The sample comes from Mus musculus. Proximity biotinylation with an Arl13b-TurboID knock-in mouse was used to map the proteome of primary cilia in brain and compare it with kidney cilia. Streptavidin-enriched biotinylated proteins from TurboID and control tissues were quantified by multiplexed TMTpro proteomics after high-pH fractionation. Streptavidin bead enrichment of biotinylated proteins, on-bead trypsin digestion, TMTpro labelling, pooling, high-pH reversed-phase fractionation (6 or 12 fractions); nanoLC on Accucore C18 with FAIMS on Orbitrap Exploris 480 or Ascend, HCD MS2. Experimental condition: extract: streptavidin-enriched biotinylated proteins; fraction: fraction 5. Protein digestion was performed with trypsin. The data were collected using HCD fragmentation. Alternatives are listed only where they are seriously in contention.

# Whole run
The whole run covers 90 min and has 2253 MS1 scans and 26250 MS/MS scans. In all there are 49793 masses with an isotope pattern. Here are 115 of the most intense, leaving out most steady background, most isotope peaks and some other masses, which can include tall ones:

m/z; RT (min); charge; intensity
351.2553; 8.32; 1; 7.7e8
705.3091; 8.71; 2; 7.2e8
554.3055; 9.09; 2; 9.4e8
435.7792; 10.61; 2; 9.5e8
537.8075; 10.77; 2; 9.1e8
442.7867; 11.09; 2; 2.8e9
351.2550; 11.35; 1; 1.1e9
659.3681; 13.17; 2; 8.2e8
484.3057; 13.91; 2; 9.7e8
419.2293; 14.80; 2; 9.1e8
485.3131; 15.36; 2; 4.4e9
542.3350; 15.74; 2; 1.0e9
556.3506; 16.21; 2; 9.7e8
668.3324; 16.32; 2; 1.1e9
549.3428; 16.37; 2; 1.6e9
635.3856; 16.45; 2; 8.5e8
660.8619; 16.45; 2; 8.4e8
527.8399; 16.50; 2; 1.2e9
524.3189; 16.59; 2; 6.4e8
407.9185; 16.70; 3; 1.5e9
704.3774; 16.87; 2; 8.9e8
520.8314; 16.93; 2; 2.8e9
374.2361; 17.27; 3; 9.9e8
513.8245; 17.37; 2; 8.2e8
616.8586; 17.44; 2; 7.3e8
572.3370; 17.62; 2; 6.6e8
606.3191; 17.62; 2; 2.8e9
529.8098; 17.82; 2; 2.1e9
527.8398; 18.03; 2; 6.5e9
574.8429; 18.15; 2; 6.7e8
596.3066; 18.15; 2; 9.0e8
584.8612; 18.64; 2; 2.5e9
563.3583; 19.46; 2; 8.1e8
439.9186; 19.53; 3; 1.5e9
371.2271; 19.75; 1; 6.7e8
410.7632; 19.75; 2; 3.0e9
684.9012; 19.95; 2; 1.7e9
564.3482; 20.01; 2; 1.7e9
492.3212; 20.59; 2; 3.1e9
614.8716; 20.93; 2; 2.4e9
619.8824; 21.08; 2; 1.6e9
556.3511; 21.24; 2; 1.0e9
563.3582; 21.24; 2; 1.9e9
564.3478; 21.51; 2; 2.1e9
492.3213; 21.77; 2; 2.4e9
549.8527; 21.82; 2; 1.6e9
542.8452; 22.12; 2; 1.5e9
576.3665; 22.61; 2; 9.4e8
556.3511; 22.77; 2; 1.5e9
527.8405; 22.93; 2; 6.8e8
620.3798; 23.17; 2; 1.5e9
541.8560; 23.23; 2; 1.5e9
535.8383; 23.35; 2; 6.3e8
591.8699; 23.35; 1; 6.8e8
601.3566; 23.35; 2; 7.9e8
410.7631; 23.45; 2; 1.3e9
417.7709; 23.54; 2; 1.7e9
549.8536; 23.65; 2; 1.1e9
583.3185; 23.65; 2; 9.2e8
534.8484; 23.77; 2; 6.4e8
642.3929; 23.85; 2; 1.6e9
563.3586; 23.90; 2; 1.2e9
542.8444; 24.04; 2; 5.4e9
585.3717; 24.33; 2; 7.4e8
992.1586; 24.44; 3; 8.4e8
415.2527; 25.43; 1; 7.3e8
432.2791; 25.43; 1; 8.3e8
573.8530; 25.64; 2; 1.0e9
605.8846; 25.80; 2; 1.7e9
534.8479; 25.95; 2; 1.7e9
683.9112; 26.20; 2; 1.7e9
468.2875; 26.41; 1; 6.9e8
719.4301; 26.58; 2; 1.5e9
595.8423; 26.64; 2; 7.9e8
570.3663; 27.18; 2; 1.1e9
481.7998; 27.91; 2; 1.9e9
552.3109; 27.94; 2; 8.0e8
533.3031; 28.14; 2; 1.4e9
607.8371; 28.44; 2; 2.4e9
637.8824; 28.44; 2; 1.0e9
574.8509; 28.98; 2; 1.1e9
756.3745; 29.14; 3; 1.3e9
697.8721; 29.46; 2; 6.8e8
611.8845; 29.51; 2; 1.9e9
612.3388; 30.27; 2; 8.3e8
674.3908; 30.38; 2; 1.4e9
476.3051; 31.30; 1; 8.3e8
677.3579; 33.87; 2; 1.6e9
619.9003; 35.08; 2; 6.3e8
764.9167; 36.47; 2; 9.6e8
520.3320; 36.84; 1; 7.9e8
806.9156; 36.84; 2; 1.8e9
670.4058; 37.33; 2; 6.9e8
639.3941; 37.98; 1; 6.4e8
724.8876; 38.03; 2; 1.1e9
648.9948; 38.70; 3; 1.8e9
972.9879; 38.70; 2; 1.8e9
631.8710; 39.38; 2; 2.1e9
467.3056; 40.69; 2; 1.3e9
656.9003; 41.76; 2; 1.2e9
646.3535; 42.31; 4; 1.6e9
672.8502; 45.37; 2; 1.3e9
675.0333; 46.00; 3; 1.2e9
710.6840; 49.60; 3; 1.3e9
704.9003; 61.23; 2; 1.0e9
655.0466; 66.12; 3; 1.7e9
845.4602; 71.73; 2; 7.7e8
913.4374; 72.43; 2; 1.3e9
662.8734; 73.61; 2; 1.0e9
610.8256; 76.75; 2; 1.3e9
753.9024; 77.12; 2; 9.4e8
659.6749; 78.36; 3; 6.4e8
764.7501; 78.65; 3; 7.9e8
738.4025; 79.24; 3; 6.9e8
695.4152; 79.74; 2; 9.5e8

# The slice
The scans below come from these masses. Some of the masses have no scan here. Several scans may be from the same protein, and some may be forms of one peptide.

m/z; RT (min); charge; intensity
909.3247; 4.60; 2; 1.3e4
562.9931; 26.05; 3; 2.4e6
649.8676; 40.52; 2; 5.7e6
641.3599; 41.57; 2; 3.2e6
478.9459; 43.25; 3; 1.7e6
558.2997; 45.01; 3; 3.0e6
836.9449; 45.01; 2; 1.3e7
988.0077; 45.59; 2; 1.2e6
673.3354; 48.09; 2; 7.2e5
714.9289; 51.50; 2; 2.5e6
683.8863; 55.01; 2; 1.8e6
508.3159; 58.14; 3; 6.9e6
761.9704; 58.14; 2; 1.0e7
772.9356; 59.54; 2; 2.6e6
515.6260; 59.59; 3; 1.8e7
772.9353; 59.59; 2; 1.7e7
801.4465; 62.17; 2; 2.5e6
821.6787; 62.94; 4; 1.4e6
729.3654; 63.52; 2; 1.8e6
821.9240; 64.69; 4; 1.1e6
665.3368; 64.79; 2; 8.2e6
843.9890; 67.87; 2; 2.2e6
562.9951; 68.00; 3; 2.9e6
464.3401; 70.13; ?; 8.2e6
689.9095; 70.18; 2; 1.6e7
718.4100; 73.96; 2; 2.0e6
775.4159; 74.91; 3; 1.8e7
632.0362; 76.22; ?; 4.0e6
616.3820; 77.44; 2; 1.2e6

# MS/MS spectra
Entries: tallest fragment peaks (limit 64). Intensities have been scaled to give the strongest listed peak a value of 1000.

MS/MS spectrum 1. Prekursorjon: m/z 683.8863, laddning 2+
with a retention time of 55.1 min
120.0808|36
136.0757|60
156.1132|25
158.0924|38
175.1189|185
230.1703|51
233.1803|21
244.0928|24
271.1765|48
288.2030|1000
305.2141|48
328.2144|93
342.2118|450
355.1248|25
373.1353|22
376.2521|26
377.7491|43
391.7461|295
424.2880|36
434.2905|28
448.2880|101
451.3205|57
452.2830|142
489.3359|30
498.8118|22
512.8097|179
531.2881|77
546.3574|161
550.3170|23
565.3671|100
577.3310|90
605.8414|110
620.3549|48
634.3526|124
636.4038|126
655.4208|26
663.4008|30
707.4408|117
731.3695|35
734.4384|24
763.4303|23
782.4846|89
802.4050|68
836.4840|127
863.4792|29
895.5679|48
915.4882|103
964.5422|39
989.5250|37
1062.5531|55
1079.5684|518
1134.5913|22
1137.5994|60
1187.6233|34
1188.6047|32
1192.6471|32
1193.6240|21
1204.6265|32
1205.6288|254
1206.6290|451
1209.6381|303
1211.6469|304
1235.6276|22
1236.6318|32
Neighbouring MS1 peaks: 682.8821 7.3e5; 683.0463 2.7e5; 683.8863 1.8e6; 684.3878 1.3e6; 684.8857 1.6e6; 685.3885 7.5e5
Candidate: [+304.2071]-FLAAEQDIR [99%]
Source protein: Translin (Tsn, Q62348)
Ion assignments: 288.2030 y2 | 1079.5684 b7 | 175.1189 y1 | 452.2830 b1 | 836.4840 b5 | 636.4038 b3 | 707.4408 b4 | 915.4882 y8 | 565.3671 b2 | 531.2881 y4 | 802.4050 y7 | 305.2141 whole tag | 271.1765 y2-NH3 | 964.5422 b6 | 158.0924 y1-NH3 | 120.0808 imm F | 424.2880 a1 | 731.3695 y6 | 1192.6471 b8 | 355.1248 internal-EQD-H2O | 244.0928 internal-QD | 373.1353 internal-EQD

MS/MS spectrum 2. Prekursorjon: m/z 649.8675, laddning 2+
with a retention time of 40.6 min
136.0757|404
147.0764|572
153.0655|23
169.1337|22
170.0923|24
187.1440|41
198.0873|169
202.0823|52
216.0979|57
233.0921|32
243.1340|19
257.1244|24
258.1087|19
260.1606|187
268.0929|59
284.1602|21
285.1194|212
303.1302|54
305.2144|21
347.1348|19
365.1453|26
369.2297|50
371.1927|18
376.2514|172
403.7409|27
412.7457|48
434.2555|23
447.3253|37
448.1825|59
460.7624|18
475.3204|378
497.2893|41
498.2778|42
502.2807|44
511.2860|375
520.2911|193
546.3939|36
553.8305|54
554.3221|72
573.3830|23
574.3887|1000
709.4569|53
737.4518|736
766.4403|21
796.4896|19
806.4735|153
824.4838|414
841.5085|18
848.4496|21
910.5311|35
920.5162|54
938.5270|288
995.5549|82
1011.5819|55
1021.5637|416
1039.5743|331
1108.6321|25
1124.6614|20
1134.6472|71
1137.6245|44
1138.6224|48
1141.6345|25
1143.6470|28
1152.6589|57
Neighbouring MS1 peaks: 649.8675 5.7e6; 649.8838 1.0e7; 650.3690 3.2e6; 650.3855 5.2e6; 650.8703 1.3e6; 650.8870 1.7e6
Candidate: [+304.2071]-AVVYSNTIQ [99%]
Source protein: Guanine nucleotide-binding protein G(i) subunit alpha-1 (Gnai1, B2RSH2) (or a close relative)
Ion assignments: 574.3887 b3 | 737.4518 b4 | 147.0764 y1 | 1021.5637 b7-H2O | 824.4838 b5 | 136.0757 imm Y | 475.3204 b2 | 1039.5743 b7 | 938.5270 b6 | 285.1194 internal-SNT-H2O | 260.1606 y2 | 376.2514 b1 | 198.0873 internal-NT-H2O | 806.4735 b5-H2O | 1134.6472 b8-H2O | 1152.6589 b8 | 216.0979 internal-NT | 1011.5819 a7 | 303.1302 internal-SNT | 920.5162 b6-H2O | 709.4569 a4 | 202.0823 internal-SN | 447.3253 a2 | 546.3939 a3 | 910.5311 a6 | 365.1453 internal-YSN | 305.2144 whole tag | 1124.6614 a8 | 347.1348 internal-YSN-H2O | 243.1340 y2-NH3 | 796.4896 a5

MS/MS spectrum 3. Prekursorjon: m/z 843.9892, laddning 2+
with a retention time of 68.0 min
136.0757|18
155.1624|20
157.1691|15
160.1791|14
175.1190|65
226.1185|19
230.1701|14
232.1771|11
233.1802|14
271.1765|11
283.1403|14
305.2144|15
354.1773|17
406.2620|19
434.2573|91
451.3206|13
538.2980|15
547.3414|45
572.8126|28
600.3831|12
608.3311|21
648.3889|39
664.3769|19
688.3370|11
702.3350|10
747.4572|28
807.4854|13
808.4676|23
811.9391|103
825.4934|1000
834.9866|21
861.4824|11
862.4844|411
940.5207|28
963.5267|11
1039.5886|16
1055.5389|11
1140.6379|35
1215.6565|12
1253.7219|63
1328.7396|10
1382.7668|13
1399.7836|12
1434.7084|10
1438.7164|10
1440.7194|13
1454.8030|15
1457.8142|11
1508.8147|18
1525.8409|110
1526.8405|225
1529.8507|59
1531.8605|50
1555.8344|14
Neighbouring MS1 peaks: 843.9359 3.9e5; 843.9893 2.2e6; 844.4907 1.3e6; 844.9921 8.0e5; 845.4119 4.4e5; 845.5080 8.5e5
Candidate: [+304.2071]-ELTVDPQGALAIR [99%]
Source protein: Importin-9 (Ipo9, Q91YE6)
Ion assignments: 825.4934 y8 | 862.4844 b5 | 434.2573 b1 | 175.1190 y1 | 1253.7219 y12 | 547.3414 b2 | 648.3889 b3 | 1140.6379 y11 | 747.4572 b4 | 940.5207 y9 | 808.4676 y8-NH3 | 834.9866 p-H2O 2+ | 226.1185 internal-PQ | 406.2620 a1 | 354.1773 internal-PQGA | 1039.5886 y10 | 538.2980 internal-PQGALA | 305.2144 whole tag | 283.1403 internal-PQG | 600.3831 y6 | 1399.7836 b11 | 1215.6565 b9 | 271.1765 y2-NH3 | 1328.7396 b10

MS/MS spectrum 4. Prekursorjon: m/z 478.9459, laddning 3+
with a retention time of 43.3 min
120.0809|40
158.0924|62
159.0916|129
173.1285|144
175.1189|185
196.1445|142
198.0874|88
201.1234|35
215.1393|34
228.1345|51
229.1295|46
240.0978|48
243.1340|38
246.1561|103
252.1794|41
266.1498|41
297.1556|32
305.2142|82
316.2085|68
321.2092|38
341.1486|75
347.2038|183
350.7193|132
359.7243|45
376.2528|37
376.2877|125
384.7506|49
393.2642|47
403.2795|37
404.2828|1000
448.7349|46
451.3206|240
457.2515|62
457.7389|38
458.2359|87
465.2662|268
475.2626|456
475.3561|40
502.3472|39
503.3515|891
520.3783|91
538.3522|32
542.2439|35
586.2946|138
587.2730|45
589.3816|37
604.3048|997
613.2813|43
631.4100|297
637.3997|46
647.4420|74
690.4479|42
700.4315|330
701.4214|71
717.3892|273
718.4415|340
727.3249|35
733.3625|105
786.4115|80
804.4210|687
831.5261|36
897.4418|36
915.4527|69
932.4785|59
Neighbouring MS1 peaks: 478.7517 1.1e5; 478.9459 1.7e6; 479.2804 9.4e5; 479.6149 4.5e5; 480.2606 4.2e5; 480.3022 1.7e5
Candidate: [+304.2071]-VVQSLEQTAR [99%]
Source protein: Translin (Tsn, Q62348)
Ion assignments: 404.2828 b1 | 604.3048 y5 | 503.3515 b2 | 804.4210 y7 | 475.2626 y4 | 718.4415 b4 | 700.4315 b4-H2O | 631.4100 b3 | 717.3892 y6 | 175.1189 y1 | 347.2038 y3 | 173.1285 internal-SL-CO | 586.2946 y5-H2O | 376.2877 a1 | 246.1561 y2 | 458.2359 y4-NH3 | 305.2142 whole tag | 786.4115 y7-H2O | 701.4214 b4-NH3 | 915.4527 y8-NH3 | 457.2515 y4-H2O | 158.0924 y1-NH3 | 932.4785 y8 | 228.1345 internal-VQ | 229.1295 y2-NH3 | 587.2730 y5-NH3 | 690.4479 a4 | 475.3561 a2 | 243.1340 internal-LE | 457.7389 y8-H2O 2+ | 831.5261 b5 | 201.1234 internal-SL | 215.1393 internal-LE-CO

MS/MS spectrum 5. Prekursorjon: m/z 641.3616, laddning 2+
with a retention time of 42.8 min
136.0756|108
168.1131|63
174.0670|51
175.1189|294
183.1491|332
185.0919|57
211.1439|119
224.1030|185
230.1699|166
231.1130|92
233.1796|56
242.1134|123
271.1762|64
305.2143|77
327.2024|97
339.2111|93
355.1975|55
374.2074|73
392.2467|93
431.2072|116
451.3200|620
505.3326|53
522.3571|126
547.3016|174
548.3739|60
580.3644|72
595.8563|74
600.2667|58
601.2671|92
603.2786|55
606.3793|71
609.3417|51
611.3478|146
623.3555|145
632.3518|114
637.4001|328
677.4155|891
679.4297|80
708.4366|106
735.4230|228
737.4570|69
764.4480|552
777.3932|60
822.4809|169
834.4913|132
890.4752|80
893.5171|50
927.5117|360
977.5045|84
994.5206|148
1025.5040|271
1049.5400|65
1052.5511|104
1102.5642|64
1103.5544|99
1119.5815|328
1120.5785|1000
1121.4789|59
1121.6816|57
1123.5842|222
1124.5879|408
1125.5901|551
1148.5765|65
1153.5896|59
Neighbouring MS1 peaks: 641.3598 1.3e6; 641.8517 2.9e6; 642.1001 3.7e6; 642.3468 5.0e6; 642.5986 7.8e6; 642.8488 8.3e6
Candidate: [+304.2071]-SLTEVC[+57.0215]LR [90%]
Source protein: Proline-rich transmembrane protein 3 (Prrt3, Q6PE13)
Ion assignments: 175.1189 y1 | 735.4230 b4 | 547.3016 y4 | 994.5206 b6 | 834.4913 b5 | 431.2072 y3-NH3 | 632.3518 p-H2O 2+ | 392.2467 b1 | 890.4752 y7 | 305.2143 whole tag | 606.3793 b3 | 271.1762 y2-NH3 | 777.3932 y6 | 505.3326 b2

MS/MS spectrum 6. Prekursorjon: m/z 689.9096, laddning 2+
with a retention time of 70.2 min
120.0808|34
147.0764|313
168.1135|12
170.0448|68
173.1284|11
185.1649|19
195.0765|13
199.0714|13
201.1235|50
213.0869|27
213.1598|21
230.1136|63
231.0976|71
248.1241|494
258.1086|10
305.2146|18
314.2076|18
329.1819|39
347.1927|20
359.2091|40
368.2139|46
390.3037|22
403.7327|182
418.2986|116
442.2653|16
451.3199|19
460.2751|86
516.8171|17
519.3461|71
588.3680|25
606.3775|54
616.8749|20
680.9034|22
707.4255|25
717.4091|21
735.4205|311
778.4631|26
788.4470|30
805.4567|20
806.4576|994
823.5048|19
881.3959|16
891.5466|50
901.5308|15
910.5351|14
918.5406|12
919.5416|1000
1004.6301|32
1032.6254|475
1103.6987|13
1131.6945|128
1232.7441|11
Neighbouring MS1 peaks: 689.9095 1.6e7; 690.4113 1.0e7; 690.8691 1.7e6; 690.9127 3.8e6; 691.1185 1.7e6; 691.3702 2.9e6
Candidate: [+304.2071]-ITSEALLVTQ [99%]
Source protein: Cullin-associated NEDD8-dissociated protein 1 (Cand1, Q6ZQ38)
Ion assignments: 919.5416 b6 | 806.4576 b5 | 248.1241 y2 | 1032.6254 b7 | 147.0764 y1 | 735.4205 b4 | 1131.6945 b8 | 418.2986 b1 | 460.2751 y4 | 519.3461 b2 | 231.0976 y2-NH3 | 230.1136 y2-H2O | 606.3775 b3 | 201.1235 internal-VT | 891.5466 a6 | 329.1819 y3-H2O | 1004.6301 a7 | 788.4470 b5-H2O | 778.4631 a5 | 707.4255 a4 | 588.3680 b3-H2O | 390.3037 a1 | 680.9034 p-H2O 2+ | 717.4091 b4-H2O | 213.1598 internal-LV | 347.1927 y3 | 185.1649 internal-LV-CO | 305.2146 whole tag | 314.2076 internal-LVT | 442.2653 y4-H2O | 901.5308 b6-H2O | 1103.6987 a8 | 173.1284 internal-VT-CO | 1232.7441 b9

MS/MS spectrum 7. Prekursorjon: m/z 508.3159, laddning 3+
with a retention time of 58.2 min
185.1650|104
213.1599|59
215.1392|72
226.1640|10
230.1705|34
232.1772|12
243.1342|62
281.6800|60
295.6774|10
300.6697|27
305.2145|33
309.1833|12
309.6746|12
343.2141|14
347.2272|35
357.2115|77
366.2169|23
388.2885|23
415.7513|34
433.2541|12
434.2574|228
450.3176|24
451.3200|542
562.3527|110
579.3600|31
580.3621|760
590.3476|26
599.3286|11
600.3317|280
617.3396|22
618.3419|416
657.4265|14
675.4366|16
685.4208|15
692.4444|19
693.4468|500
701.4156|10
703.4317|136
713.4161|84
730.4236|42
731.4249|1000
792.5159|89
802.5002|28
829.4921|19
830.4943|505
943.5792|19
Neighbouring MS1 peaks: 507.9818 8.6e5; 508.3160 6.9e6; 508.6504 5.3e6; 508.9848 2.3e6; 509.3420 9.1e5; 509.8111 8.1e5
Candidate: [+304.2071]-EPSIVLEK[+304.2071] [99%]
Source protein: TBC1 domain family member 13 (Tbc1d13, Q8R3D1)
Ion assignments: 731.4249 b4 | 580.3621 y2 | 451.3200 y1 | 830.4943 b5 | 693.4468 y3 | 618.3419 b3 | 600.3317 b3-H2O | 434.2574 b1 | 703.4317 a4 | 562.3527 y2-H2O | 185.1650 internal-IV-CO | 792.5159 y4 | 713.4161 b4-H2O | 215.1392 internal-LE-CO | 243.1342 internal-LE | 281.6800 y2-H2O 2+ | 213.1599 internal-IV | 347.2272 y3 2+ | 305.2145 whole tag | 802.5002 a5 | 590.3476 a3 | 943.5792 b6 | 675.4366 y3-H2O | 226.1640 y1 2+

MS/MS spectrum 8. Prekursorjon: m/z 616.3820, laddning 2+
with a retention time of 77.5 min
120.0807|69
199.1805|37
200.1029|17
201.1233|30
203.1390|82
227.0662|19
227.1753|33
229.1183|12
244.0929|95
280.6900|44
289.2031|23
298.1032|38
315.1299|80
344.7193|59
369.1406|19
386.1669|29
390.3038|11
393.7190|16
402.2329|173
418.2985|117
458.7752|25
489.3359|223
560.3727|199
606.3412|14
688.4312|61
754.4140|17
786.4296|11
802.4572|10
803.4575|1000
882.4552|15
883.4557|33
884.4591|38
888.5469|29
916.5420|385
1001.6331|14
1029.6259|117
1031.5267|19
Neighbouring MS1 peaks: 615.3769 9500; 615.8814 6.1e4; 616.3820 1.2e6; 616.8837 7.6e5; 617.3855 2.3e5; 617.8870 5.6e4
Candidate: [+304.2071]-IAAQDLLLA [99%]
Source protein: Importin-9 (Ipo9, Q91YE6)
Ion assignments: 803.4575 b5 | 916.5420 b6 | 489.3359 b2 | 560.3727 b3 | 1029.6259 b7 | 418.2985 b1 | 244.0929 internal-QD | 203.1390 y2 | 315.1299 internal-AQD | 688.4312 b4 | 199.1805 internal-LL-CO | 227.1753 internal-LL | 201.1233 internal-DL-CO | 888.5469 a6 | 386.1669 internal-AAQD | 200.1029 internal-AQ | 1001.6331 a7 | 229.1183 internal-DL | 786.4296 b5-NH3 | 390.3038 a1

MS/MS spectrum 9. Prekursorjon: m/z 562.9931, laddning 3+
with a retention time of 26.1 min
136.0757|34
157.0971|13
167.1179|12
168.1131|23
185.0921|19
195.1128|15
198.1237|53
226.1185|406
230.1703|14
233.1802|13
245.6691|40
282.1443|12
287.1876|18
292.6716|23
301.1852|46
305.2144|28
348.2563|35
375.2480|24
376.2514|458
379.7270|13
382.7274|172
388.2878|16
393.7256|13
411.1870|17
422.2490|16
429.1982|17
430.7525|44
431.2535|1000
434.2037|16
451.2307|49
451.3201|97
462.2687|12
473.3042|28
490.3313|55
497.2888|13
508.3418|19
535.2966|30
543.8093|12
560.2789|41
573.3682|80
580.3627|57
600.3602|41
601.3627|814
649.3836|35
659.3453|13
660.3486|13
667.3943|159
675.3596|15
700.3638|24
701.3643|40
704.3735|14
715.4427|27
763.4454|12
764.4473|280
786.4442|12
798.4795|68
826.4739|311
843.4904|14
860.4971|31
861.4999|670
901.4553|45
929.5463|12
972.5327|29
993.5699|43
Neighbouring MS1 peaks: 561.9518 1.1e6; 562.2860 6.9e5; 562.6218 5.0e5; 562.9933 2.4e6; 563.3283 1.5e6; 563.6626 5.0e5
Candidate: [+304.2071]-APQPQPPSEK[+304.2071] [99%]
Source protein: Conserved oligomeric Golgi complex subunit 1 (Cog1, Q9Z160)
Ion assignments: 431.2535 y5 2+ | 601.3627 b3 | 861.4999 y5 | 376.2514 b1 | 226.1185 internal-PQ | 826.4739 b5 | 764.4473 y4 | 382.7274 y4 2+ | 667.3943 y3 | 451.3201 y1 | 573.3682 a3 | 798.4795 a5 | 580.3627 y2 | 198.1237 internal-PQ-CO | 451.2307 internal-PQPQ | 348.2563 a1 | 649.3836 y3-H2O | 535.2966 y7-NH3 2+ | 972.5327 y6-NH3 | 305.2144 whole tag | 473.3042 b2 | 185.0921 internal-PS | 411.1870 internal-PPSE | 422.2490 y5-H2O 2+ | 195.1128 internal-PP | 843.4904 y5-H2O | 157.0971 internal-PS-CO | 167.1179 internal-PP-CO | 543.8093 y7 2+ | 282.1443 internal-PPS

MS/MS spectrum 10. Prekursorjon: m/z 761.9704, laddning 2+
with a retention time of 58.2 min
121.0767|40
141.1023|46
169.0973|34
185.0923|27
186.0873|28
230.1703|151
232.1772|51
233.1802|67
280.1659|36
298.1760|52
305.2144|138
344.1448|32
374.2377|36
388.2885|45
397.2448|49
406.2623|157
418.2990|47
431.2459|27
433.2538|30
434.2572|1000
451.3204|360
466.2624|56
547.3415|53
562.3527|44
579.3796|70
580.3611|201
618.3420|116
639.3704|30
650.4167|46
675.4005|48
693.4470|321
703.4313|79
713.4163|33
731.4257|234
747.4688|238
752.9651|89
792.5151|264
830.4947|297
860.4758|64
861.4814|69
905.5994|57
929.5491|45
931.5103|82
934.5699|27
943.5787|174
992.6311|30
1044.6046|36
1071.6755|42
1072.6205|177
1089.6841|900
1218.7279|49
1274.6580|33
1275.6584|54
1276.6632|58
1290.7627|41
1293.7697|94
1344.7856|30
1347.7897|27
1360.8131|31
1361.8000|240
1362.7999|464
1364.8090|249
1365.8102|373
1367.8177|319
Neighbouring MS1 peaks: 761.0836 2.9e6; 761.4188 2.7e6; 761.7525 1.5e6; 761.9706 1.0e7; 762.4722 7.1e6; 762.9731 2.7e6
Same neutral mass as scan 7, at another charge and at about the same time. Recurring here: that scan's b3, b4, b5, b6, y1, y2, y3 and y4.
Candidate: [+304.2071]-EPSIVLEK[+304.2071] [99%]
Source protein: TBC1 domain family member 13 (Tbc1d13, Q8R3D1)
Ion assignments: 434.2572 b1 | 1089.6841 y7 | 451.3204 y1 | 693.4470 y3 | 830.4947 b5 | 792.5151 y4 | 731.4257 b4 | 580.3611 y2 | 1072.6205 b7 | 943.5787 b6 | 406.2623 a1 | 305.2144 whole tag | 618.3420 b3 | 752.9651 p-H2O 2+ | 703.4313 a4 | 905.5994 y5 | 298.1760 internal-PSI | 397.2448 internal-PSIV | 562.3527 y2-H2O | 1071.6755 y7-H2O | 280.1659 internal-PSI-H2O | 713.4163 b4-H2O | 639.3704 internal-PSIVLE | 992.6311 y6 | 185.0923 internal-PS
Another precursor seems to contribute: [+304.2071]-LEQGQAIDDLM[+15.9949]PAQK[+304.2071], 3+, precursor 761.08. Ions: 547.3415 b2 | 579.3796 y2 | 650.4167 y3 | 675.4005 b3 | 747.4688 y4 | 860.4758 b5 | 1044.6046 b7 | 1274.6580 b9

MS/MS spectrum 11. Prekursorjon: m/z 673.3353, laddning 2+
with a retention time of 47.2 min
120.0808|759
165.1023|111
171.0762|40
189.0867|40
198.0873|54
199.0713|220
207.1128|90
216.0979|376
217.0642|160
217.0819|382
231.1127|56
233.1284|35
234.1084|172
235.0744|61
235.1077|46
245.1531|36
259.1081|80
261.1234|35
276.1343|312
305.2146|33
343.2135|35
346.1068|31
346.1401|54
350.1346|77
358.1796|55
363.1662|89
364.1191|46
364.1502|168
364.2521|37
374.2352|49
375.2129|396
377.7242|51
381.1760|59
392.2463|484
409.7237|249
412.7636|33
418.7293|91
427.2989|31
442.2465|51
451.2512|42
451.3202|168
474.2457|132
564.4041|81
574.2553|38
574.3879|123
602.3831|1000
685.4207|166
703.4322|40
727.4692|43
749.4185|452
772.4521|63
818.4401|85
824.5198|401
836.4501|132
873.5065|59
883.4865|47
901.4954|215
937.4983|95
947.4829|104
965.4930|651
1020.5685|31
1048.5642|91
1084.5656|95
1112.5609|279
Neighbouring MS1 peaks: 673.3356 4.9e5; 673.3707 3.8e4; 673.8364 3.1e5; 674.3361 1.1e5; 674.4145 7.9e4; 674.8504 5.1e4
Candidate: [+304.2071]-SPLM[+15.9949]SEFQS [99%]
Source protein: Cullin-associated NEDD8-dissociated protein 1 (Cand1, Q6ZQ38)
Ion assignments: 602.3831 b3 | 120.0808 imm F | 965.4930 b6 | 392.2463 b1 | 749.4185 b4 | 217.0819 y2-NH3 | 216.0979 y2-H2O | 276.1343 internal-FQ | 1112.5609 b7 | 901.4954 b6-CH4SO | 234.1084 y2 | 364.1502 y3-NH3 | 685.4207 b4-CH4SO | 217.0642 internal-M[+15.9949]S-H2O | 836.4501 b5 | 574.3879 a3 | 947.4829 b6-H2O | 937.4983 a6 | 1084.5656 a7 | 1048.5642 b7-CH4SO | 363.1662 y3-H2O | 818.4401 b5-H2O | 772.4521 b5-CH4SO | 235.0744 internal-M[+15.9949]S | 381.1760 y3 | 358.1796 internal-PLM[+15.9949] | 364.1191 internal-M[+15.9949]SE | 574.2553 internal-PLM[+15.9949]SE | 364.2521 a1 | 305.2146 whole tag | 346.1068 internal-M[+15.9949]SE-H2O

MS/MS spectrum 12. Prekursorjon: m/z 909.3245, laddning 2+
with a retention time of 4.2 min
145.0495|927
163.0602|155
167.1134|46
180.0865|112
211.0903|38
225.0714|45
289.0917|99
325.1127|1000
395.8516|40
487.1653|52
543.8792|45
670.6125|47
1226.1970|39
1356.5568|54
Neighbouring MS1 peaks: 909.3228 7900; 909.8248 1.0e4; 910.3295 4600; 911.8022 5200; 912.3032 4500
Candidate: no peptide assigned

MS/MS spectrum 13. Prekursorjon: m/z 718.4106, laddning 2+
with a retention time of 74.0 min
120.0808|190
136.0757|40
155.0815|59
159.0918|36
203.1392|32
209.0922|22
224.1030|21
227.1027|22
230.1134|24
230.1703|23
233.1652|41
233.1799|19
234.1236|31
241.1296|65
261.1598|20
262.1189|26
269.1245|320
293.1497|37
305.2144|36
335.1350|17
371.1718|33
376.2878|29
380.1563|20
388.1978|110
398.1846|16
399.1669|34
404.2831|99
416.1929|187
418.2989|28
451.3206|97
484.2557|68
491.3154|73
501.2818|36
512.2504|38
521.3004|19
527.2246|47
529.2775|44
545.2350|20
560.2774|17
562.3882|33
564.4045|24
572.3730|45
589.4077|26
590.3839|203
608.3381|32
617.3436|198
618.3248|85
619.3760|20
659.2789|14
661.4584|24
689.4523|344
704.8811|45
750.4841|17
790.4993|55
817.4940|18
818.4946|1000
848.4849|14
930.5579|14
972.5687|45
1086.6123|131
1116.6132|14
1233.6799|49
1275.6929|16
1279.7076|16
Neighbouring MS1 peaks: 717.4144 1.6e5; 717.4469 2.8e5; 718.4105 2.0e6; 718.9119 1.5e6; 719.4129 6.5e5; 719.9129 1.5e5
Candidate: [+304.2071]-VSVVEPGNFIA [99%]
Source protein: D-beta-hydroxybutyrate dehydrogenase, mitochondrial (Bdh1, Q80XN0)
Ion assignments: 818.4946 b5 | 689.4523 b4 | 269.1245 internal-PGN | 590.3839 b3 | 120.0808 imm F | 416.1929 internal-PGNF | 1086.6123 b8 | 404.2831 b1 | 618.3248 y6 | 491.3154 b2 | 155.0815 internal-PG | 790.4993 a5 | 1233.6799 b9 | 972.5687 b7 | 572.3730 b3-H2O | 529.2775 internal-PGNFI | 233.1652 internal-FI-CO | 305.2144 whole tag | 562.3882 a3 | 203.1392 y2 | 234.1236 internal-NF-CO | 376.2878 a1 | 262.1189 internal-NF | 661.4584 a4 | 227.1027 internal-EP | 209.0922 internal-EP-H2O | 261.1598 internal-FI

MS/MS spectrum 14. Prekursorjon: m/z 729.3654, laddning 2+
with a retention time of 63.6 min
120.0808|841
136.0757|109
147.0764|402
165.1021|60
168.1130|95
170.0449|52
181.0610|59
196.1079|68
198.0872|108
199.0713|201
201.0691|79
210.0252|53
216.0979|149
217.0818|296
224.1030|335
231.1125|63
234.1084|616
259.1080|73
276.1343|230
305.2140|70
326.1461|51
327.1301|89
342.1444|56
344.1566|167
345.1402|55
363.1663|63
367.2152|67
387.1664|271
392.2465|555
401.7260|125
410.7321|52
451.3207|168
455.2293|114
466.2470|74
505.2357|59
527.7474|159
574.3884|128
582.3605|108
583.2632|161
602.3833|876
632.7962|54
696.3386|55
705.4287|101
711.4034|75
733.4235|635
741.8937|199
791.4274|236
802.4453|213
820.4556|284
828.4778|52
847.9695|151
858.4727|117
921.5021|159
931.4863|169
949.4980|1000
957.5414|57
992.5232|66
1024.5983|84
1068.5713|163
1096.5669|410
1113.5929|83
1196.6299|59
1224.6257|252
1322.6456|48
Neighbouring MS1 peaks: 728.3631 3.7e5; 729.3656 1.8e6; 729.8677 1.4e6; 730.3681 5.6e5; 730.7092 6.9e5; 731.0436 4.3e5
Against scan 11, this peptide measures about 112.06 Da heavier. Shared peaks include that scan's b1 and b3. Shifted by that mass: scan 11's b7 to 1224.6257 (b8 here).
Candidate: [+304.2071]-SPLMSEFQSQ [99%]
Source protein: Cullin-associated NEDD8-dissociated protein 1 (Cand1, Q6ZQ38)
Ion assignments: 949.4980 b6 | 602.3833 b3 | 120.0808 imm F | 733.4235 b4 | 234.1084 y2 | 392.2465 b1 | 1096.5669 b7 | 147.0764 y1 | 217.0818 y2-NH3 | 820.4556 b5 | 1224.6257 b8 | 276.1343 internal-FQ | 802.4453 b5-H2O | 931.4863 b6-H2O | 344.1566 y3-H2O | 1068.5713 a7 | 921.5021 a6 | 216.0979 y2-H2O | 574.3884 a3 | 705.4287 a4 | 305.2140 whole tag | 363.1663 internal-FQS | 1196.6299 a8 | 345.1402 y3-NH3

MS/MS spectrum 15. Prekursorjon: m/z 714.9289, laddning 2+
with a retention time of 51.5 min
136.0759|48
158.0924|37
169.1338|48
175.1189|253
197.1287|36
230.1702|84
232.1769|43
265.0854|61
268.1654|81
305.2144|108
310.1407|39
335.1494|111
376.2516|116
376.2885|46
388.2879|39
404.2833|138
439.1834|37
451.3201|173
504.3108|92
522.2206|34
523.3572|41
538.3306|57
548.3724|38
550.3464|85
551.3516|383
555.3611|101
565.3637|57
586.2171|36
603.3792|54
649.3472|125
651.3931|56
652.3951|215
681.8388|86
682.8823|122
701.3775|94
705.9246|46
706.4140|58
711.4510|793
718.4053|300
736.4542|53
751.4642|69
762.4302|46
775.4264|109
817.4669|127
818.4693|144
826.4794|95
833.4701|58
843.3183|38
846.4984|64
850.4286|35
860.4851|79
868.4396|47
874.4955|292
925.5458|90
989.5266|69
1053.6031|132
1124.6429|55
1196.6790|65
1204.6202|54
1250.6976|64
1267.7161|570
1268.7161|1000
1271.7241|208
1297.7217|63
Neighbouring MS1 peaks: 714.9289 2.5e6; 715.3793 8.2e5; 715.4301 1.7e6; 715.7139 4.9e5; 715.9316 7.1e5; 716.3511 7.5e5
Candidate: [+304.2071]-AQVDGVPVALR [99%]
Source protein: AP-5 complex subunit beta-1 (Ap5b1, Q3TAP4)
Ion assignments: 711.4510 y7 | 718.4053 b4 | 874.4955 b6 | 175.1189 y1 | 1053.6031 y10 | 376.2516 b1 | 775.4264 b5 | 305.2144 whole tag | 555.3611 y5 | 826.4794 y8 | 701.3775 b4-NH3 | 504.3108 b2 | 925.5458 y9 | 268.1654 internal-PVA | 846.4984 a6 | 706.4140 p-NH3 2+ | 538.3306 y5-NH3 | 603.3792 b3 | 705.9246 p-H2O 2+ | 158.0924 y1-NH3

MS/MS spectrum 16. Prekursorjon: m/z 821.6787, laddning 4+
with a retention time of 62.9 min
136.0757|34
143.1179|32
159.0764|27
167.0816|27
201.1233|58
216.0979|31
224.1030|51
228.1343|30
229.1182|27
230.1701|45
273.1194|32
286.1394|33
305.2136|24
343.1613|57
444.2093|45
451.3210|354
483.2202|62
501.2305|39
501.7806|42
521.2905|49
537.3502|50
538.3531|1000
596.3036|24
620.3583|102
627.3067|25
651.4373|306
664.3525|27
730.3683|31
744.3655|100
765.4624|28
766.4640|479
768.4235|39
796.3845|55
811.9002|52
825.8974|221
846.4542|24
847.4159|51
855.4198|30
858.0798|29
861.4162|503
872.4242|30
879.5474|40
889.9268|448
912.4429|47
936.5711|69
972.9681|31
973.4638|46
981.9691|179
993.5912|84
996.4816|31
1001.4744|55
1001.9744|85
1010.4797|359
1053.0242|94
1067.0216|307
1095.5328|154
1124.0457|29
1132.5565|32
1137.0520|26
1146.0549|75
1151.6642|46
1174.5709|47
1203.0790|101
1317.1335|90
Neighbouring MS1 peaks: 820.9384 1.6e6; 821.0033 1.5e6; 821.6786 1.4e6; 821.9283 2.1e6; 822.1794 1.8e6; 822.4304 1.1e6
Candidate: [+304.2071]-SEVPERPNNC[+57.0215]YAGPSGLGTGGLDISK[+304.2071] [99%]
Source protein: Proline-rich transmembrane protein 3 (Prrt3, Q6PE13)
Ion assignments: 538.3531 y2 | 861.4162 b12 2+ | 766.4640 y4 | 889.9268 b13 2+ | 1010.4797 b16 2+ | 451.3210 y1 | 1067.0216 b17 2+ | 651.4373 y3 | 825.8974 b11 2+ | 981.9691 b15 2+ | 1095.5328 b18 2+ | 620.3583 b3 | 1203.0790 b21 2+ | 744.3655 b10 2+ | 1317.1335 b23 2+ | 1001.9744 b16-NH3 2+ | 993.5912 y7 | 1146.0549 b19 2+ | 936.5711 y6 | 201.1233 internal-IS | 343.1613 internal-GGLD | 1001.4744 b16-H2O 2+ | 521.2905 b2 | 1174.5709 b20 2+ | 1151.6642 y9 | 973.4638 b15-NH3 2+ | 501.7806 b6 2+ | 879.5474 y5 | 136.0757 imm Y | 286.1394 internal-GLD | 273.1194 internal-GTGG | 972.9681 b15-H2O 2+ | 216.0979 internal-GTG | 228.1343 internal-GLG | 229.1182 internal-EV | 664.3525 b9 2+ | 159.0764 internal-GT | 1137.0520 b19-H2O 2+ | 305.2136 whole tag | 846.4542 b5

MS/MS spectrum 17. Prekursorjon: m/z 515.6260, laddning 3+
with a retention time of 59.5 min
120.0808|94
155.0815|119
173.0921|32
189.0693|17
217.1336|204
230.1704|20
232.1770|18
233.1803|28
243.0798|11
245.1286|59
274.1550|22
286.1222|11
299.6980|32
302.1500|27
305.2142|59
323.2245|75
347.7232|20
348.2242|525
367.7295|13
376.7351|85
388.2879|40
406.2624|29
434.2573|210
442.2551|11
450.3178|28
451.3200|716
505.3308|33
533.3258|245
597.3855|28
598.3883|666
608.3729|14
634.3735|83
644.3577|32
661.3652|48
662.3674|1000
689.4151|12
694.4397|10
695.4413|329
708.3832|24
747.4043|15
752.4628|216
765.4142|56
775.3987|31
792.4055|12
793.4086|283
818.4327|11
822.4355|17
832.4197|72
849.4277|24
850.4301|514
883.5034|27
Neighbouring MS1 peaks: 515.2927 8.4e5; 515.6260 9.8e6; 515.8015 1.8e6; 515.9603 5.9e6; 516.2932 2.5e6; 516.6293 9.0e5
Candidate: [+304.2071]-EVEMGPFK[+304.2071] [99%]
Source protein: Cullin-associated NEDD8-dissociated protein 1 (Cand1, Q6ZQ38) (or a close relative)
Ion assignments: 662.3674 b3 | 451.3200 y1 | 598.3883 y2 | 348.2242 y3 2+ | 850.4301 b5 | 695.4413 y3 | 793.4086 b4 | 533.3258 b2 | 752.4628 y4 | 434.2573 b1 | 217.1336 internal-PF-CO | 155.0815 internal-GP | 120.0808 imm F | 376.7351 y4 2+ | 634.3735 a3 | 832.4197 b5-H2O | 305.2142 whole tag | 245.1286 internal-PF | 765.4142 a4 | 505.3308 a2 | 299.6980 y2 2+ | 644.3577 b3-H2O | 775.3987 b4-H2O | 406.2624 a1 | 883.5034 y5 | 302.1500 internal-GPF | 189.0693 internal-MG | 822.4355 a5 | 286.1222 internal-MGP | 442.2551 y5 2+

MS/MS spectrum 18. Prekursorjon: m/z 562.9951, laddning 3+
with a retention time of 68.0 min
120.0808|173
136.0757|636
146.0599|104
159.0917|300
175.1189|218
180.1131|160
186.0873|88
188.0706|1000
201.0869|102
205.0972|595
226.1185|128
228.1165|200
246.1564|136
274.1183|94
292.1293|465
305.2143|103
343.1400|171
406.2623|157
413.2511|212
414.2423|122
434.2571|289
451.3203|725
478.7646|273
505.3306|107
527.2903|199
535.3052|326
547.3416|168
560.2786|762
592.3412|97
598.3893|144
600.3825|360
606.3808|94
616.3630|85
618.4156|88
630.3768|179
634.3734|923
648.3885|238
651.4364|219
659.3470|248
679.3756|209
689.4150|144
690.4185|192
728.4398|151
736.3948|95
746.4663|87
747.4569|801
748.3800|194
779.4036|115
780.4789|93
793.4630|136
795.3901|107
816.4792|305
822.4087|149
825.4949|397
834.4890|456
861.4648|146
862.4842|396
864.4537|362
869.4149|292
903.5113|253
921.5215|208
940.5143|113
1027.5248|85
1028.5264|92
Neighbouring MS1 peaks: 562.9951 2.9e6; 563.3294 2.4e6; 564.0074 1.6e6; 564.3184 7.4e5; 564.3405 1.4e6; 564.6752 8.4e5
Same neutral mass as scan 3, in a different charge state and at about the same time. Recurring here: scan 3's b2, b3, b4, b5, y1, y6, y8 and y9.
Candidate: [+304.2071]-ELTVDPQGALAIR [99%]
Source protein: Importin-9 (Ipo9, Q91YE6)
Ion assignments: 747.4569 b4 | 834.4890 a5 | 825.4949 y8 | 862.4842 b5 | 600.3825 y6 | 434.2571 b1 | 648.3885 b3 | 175.1189 y1 | 413.2511 y8 2+ | 630.3768 b3-H2O | 547.3416 b2 | 406.2623 a1 | 728.4398 y7 | 940.5143 y9 | 305.2143 whole tag

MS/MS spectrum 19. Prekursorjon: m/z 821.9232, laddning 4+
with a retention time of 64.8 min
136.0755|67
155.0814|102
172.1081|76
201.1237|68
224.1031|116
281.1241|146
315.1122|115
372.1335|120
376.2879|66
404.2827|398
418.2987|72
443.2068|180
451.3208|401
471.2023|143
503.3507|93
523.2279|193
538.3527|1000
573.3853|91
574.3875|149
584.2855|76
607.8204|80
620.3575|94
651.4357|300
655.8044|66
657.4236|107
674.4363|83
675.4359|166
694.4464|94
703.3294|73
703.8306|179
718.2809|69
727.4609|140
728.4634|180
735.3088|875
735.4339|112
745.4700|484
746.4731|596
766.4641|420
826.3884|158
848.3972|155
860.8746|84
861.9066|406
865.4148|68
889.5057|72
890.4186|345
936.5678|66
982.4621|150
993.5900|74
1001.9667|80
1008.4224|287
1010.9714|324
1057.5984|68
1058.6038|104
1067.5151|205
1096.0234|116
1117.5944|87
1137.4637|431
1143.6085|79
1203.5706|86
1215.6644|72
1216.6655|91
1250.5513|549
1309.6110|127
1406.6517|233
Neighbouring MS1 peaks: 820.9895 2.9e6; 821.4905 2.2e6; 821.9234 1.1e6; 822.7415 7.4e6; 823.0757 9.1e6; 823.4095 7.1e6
Relative to scan 16, the neutral mass is about 0.98 Da heavier. Recurring here: that scan's b3, y1, y2, y3, y4, y6 and y7. Shifted by that mass, divided by the ion's charge: scan 16's b11 2+ to 826.3884, b12 2+ to 861.9066, b13 2+ to 890.4186, b15 2+ to 982.4621, b16 2+ to 1010.9714.
Candidate: [+304.2071]-SEVPERPN[+0.9840]NC[+57.0215]YAGPSGLGTGGLDISK[+304.2071] [85%]; [+304.2071]-SEVPERPNN[+0.9840]C[+57.0215]YAGPSGLGTGGLDISK[+304.2071] [10%]
Localization is not certain.
Source protein: Proline-rich transmembrane protein 3 (Prrt3, Q6PE13)
Ion assignments, assuming the first: 538.3527 y2 | 766.4641 y4 | 861.9066 b12 2+ | 451.3208 y1 | 890.4186 b13 2+ | 1010.9714 b16 2+ | 651.4357 y3 | 1067.5151 b17 2+ | 826.3884 b11 2+ | 982.4621 b15 2+ | 1096.0234 b18 2+ | 620.3575 b3 | 1203.5706 b21 2+ | 1001.9667 b16-H2O 2+ | 607.8204 b8 2+ | 993.5900 y7 | 136.0755 imm Y | 936.5678 y6

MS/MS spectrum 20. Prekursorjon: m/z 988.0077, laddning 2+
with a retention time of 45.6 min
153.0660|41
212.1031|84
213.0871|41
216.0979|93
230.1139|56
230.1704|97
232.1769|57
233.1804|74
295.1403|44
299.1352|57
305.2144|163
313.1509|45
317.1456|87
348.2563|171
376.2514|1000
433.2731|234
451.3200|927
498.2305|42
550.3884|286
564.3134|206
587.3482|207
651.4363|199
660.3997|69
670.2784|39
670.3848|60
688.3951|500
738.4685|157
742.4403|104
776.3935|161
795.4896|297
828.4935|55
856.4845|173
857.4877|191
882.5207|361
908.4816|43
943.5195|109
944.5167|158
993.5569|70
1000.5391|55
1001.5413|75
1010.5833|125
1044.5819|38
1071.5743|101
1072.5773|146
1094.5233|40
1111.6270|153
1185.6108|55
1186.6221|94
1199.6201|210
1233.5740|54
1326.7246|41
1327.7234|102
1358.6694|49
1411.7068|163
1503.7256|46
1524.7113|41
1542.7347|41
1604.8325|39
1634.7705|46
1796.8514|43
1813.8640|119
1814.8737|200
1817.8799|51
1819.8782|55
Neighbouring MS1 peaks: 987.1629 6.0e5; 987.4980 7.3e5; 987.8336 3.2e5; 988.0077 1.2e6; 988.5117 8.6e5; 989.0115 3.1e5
Candidate: [+304.2071]-QMPDGPTSDSGFK[+304.2071] [99%]
Source protein: Importin-9 (Ipo9, Q91YE6)
Ion assignments: 451.3200 y1 | 433.2731 b1 | 1199.6201 y9 | 564.3134 b2 | 1411.7068 y11 | 305.2144 whole tag | 776.3935 b4 | 742.4403 y4 | 1233.5740 b9 | 1542.7347 y12 | 1524.7113 b12

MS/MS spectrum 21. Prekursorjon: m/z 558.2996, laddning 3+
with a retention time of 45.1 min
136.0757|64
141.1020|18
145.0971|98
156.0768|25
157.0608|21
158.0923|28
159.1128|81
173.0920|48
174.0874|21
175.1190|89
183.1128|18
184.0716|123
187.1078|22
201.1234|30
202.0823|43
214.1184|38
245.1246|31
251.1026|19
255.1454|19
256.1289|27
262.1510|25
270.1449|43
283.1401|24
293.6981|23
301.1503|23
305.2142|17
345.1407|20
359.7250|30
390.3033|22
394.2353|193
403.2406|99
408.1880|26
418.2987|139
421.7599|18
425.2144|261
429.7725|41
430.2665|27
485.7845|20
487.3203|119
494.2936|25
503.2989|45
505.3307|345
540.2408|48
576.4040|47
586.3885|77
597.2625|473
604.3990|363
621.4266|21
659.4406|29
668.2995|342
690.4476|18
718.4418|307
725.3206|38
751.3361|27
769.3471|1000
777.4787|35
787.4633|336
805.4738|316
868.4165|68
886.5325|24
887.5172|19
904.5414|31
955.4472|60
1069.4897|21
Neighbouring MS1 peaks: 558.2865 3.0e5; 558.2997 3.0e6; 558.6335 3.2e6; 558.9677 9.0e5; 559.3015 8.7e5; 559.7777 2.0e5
Candidate: [+304.2071]-LSVNSVTAGDYSR [99%]
Source protein: Translin (Tsn, Q62348)
Ion assignments: 769.3471 y7 | 597.2625 y5 | 604.3990 b3 | 505.3307 b2 | 668.2995 y6 | 787.4633 b5-H2O | 805.4738 b5 | 718.4418 b4 | 425.2144 y3 | 418.2987 b1 | 184.0716 internal-NS-H2O | 487.3203 b2-H2O | 145.0971 internal-TA-CO | 175.1190 y1 | 159.1128 internal-SV-CO | 586.3885 b3-H2O | 868.4165 y8 | 136.0757 imm Y | 955.4472 y9 | 173.0920 internal-TA | 540.2408 y4 | 576.4040 a3 | 202.0823 internal-NS | 214.1184 internal-VN | 777.4787 a5 | 245.1246 y2-NH3 | 904.5414 b6 | 201.1234 internal-VT | 158.0923 y1-NH3 | 751.3361 y7-H2O | 408.1880 y3-NH3 | 262.1510 y2 | 283.1401 internal-SVN-H2O | 886.5325 b6-H2O | 301.1503 internal-SVN | 187.1078 internal-SV | 390.3033 a1 | 174.0874 internal-NS-CO | 1069.4897 y10 | 345.1407 internal-TAGD | 887.5172 b6-NH3 | 251.1026 internal-YS | 183.1128 internal-VT-H2O | 690.4476 a4 | 305.2142 whole tag

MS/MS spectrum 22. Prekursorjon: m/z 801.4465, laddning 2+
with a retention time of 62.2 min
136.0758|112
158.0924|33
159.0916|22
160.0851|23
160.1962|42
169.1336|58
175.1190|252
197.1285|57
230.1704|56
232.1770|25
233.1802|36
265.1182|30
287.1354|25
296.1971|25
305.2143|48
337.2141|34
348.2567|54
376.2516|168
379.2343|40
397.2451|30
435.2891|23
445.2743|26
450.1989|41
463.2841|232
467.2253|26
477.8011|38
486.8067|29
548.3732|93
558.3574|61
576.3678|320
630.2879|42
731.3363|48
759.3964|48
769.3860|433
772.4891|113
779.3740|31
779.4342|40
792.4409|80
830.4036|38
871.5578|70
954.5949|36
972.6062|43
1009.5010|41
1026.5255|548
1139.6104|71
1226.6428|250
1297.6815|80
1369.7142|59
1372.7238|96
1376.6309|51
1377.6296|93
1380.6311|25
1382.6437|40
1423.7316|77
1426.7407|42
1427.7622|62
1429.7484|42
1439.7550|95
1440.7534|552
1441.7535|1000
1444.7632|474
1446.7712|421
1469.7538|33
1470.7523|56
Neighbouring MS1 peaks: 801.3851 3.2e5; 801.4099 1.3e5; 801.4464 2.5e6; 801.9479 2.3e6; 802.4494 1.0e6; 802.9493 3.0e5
Candidate: [+304.2071]-ASIPVVTYYER [99%]
Source protein: Adenylate kinase isoenzyme 5 (Ak5, Q920P5)
Ion assignments: 1026.5255 y8 | 576.3678 b3 | 175.1190 y1 | 1226.6428 y10 | 463.2841 b2 | 376.2516 b1 | 772.4891 b5 | 136.0758 imm Y | 548.3732 a3 | 792.4409 p-H2O 2+ | 1139.6104 y9 | 871.5578 b6 | 1427.7622 b10 | 558.3574 b3-H2O | 348.2567 a1 | 305.2143 whole tag | 731.3363 y5 | 972.6062 b7 | 630.2879 y4 | 1009.5010 y8-NH3 | 450.1989 y3-NH3 | 830.4036 y6 | 954.5949 b7-H2O | 158.0924 y1-NH3 | 397.2451 internal-SIPV | 445.2743 b2-H2O | 467.2253 y3 | 296.1971 internal-PVV | 287.1354 y2-NH3 | 435.2891 a2

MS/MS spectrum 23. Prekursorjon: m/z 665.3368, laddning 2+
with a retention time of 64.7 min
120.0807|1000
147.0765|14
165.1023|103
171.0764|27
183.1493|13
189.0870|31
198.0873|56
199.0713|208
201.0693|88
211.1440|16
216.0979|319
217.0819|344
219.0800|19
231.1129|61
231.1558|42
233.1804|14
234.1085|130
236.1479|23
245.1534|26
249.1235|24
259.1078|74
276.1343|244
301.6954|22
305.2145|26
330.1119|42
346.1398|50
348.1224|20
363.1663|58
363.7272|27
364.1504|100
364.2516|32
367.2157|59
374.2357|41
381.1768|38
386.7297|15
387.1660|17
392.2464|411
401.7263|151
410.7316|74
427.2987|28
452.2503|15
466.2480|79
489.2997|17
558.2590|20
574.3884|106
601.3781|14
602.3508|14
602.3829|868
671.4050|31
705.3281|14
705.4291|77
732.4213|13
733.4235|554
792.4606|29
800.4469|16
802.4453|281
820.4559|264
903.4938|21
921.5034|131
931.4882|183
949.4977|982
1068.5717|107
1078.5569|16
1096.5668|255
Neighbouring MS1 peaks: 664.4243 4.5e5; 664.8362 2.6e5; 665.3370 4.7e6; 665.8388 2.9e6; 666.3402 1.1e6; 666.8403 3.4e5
Relative to scan 11, this peptide measures about 16.00 Da lighter. The peaks in common include scan 11's b1, b3, y2 and y3. Moved by the same mass: that scan's b4 to 733.4235, b5 to 820.4559, b6 to 949.4977, b7 to 1096.5668.
Candidate: [+304.2071]-SPLMSEFQS [99%]
Source protein: Cullin-associated NEDD8-dissociated protein 1 (Cand1, Q6ZQ38)
Ion assignments: 120.0807 imm F | 949.4977 b6 | 602.3829 b3 | 733.4235 b4 | 392.2464 b1 | 217.0819 y2-NH3 | 216.0979 y2-H2O | 802.4453 b5-H2O | 820.4559 b5 | 1096.5668 b7 | 276.1343 internal-FQ | 931.4882 b6-H2O | 921.5034 a6 | 234.1085 y2 | 1068.5717 a7 | 574.3884 a3 | 364.1504 y3-NH3 | 201.0693 internal-MS-H2O | 705.4291 a4 | 363.1663 y3-H2O | 330.1119 internal-MSE-H2O | 381.1768 y3 | 364.2516 a1 | 792.4606 a5 | 305.2145 whole tag | 348.1224 internal-MSE | 558.2590 internal-PLMSE | 219.0800 internal-MS | 489.2997 b2 | 211.1440 internal-PL | 1078.5569 b7-H2O | 705.3281 internal-PLMSEF | 183.1493 internal-PL-CO

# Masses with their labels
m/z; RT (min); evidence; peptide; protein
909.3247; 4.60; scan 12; not assigned; -
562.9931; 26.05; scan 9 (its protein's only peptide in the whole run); [+304.2071]-APQPQPPSEK[+304.2071]; Cog1 (rests on one peptide)
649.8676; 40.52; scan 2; [+304.2071]-AVVYSNTIQ; Gnai1 (or a close relative)
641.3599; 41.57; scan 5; [+304.2071]-SLTEVC[+57.0215]LR; Prrt3
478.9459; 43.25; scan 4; [+304.2071]-VVQSLEQTAR; Tsn
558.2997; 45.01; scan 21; [+304.2071]-LSVNSVTAGDYSR; Tsn
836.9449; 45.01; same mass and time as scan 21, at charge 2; [+304.2071]-LSVNSVTAGDYSR; Tsn
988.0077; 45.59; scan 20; [+304.2071]-QMPDGPTSDSGFK[+304.2071]; Ipo9
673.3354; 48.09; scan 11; [+304.2071]-SPLM[+15.9949]SEFQS; Cand1
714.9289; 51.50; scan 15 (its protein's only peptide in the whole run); [+304.2071]-AQVDGVPVALR; Ap5b1 (rests on one peptide)
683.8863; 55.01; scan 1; [+304.2071]-FLAAEQDIR; Tsn
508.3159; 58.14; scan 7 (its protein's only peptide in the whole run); [+304.2071]-EPSIVLEK[+304.2071]; Tbc1d13 (rests on one peptide)
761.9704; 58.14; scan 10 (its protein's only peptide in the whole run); [+304.2071]-EPSIVLEK[+304.2071]; Tbc1d13 (rests on one peptide)
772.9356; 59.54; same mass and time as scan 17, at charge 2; [+304.2071]-EVEMGPFK[+304.2071]; Cand1 (or a close relative)
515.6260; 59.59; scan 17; [+304.2071]-EVEMGPFK[+304.2071]; Cand1 (or a close relative)
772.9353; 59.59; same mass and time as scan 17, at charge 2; [+304.2071]-EVEMGPFK[+304.2071]; Cand1 (or a close relative)
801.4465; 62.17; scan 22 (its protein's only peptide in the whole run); [+304.2071]-ASIPVVTYYER; Ak5 (rests on one peptide)
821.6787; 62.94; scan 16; [+304.2071]-SEVPERPNNC[+57.0215]YAGPSGLGTGGLDISK[+304.2071]; Prrt3
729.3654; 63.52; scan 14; [+304.2071]-SPLMSEFQSQ; Cand1
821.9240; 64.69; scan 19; [+304.2071]-SEVPERPN[+0.9840]NC[+57.0215]YAGPSGLGTGGLDISK[+304.2071] (site uncertain); Prrt3
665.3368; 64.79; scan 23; [+304.2071]-SPLMSEFQS; Cand1
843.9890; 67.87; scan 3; [+304.2071]-ELTVDPQGALAIR; Ipo9
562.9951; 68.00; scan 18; [+304.2071]-ELTVDPQGALAIR; Ipo9
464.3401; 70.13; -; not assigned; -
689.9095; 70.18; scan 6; [+304.2071]-ITSEALLVTQ; Cand1
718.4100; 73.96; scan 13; [+304.2071]-VSVVEPGNFIA; Bdh1
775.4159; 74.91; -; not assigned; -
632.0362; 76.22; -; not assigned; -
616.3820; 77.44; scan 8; [+304.2071]-IAAQDLLLA; Ipo9

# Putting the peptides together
- Scans 1, 4 and 21: 3 peptides of Translin (Tsn, Q62348). These scans cover residues 13-21, 27-36 and 154-166 of its 228 residues.
- Scans 3, 8, 18 and 20: 3 peptides of Importin-9 (Ipo9, Q91YE6). These scans cover residues 62-74, 253-265 and 400-408 of its 1041 residues.
- Scans 5, 16 and 19: 2 peptides of Proline-rich transmembrane protein 3 (Prrt3, Q6PE13). These scans cover residues 717-742 and 865-872 of its 971 residues.
- Scans 6, 11, 14, 17 and 23: 4 peptides of Cullin-associated NEDD8-dissociated protein 1 (Cand1, Q6ZQ38). These scans cover residues 535-544, 1065-1072 and 1192-1201 of its 1230 residues. 1 of the peptides could also come from a close relative.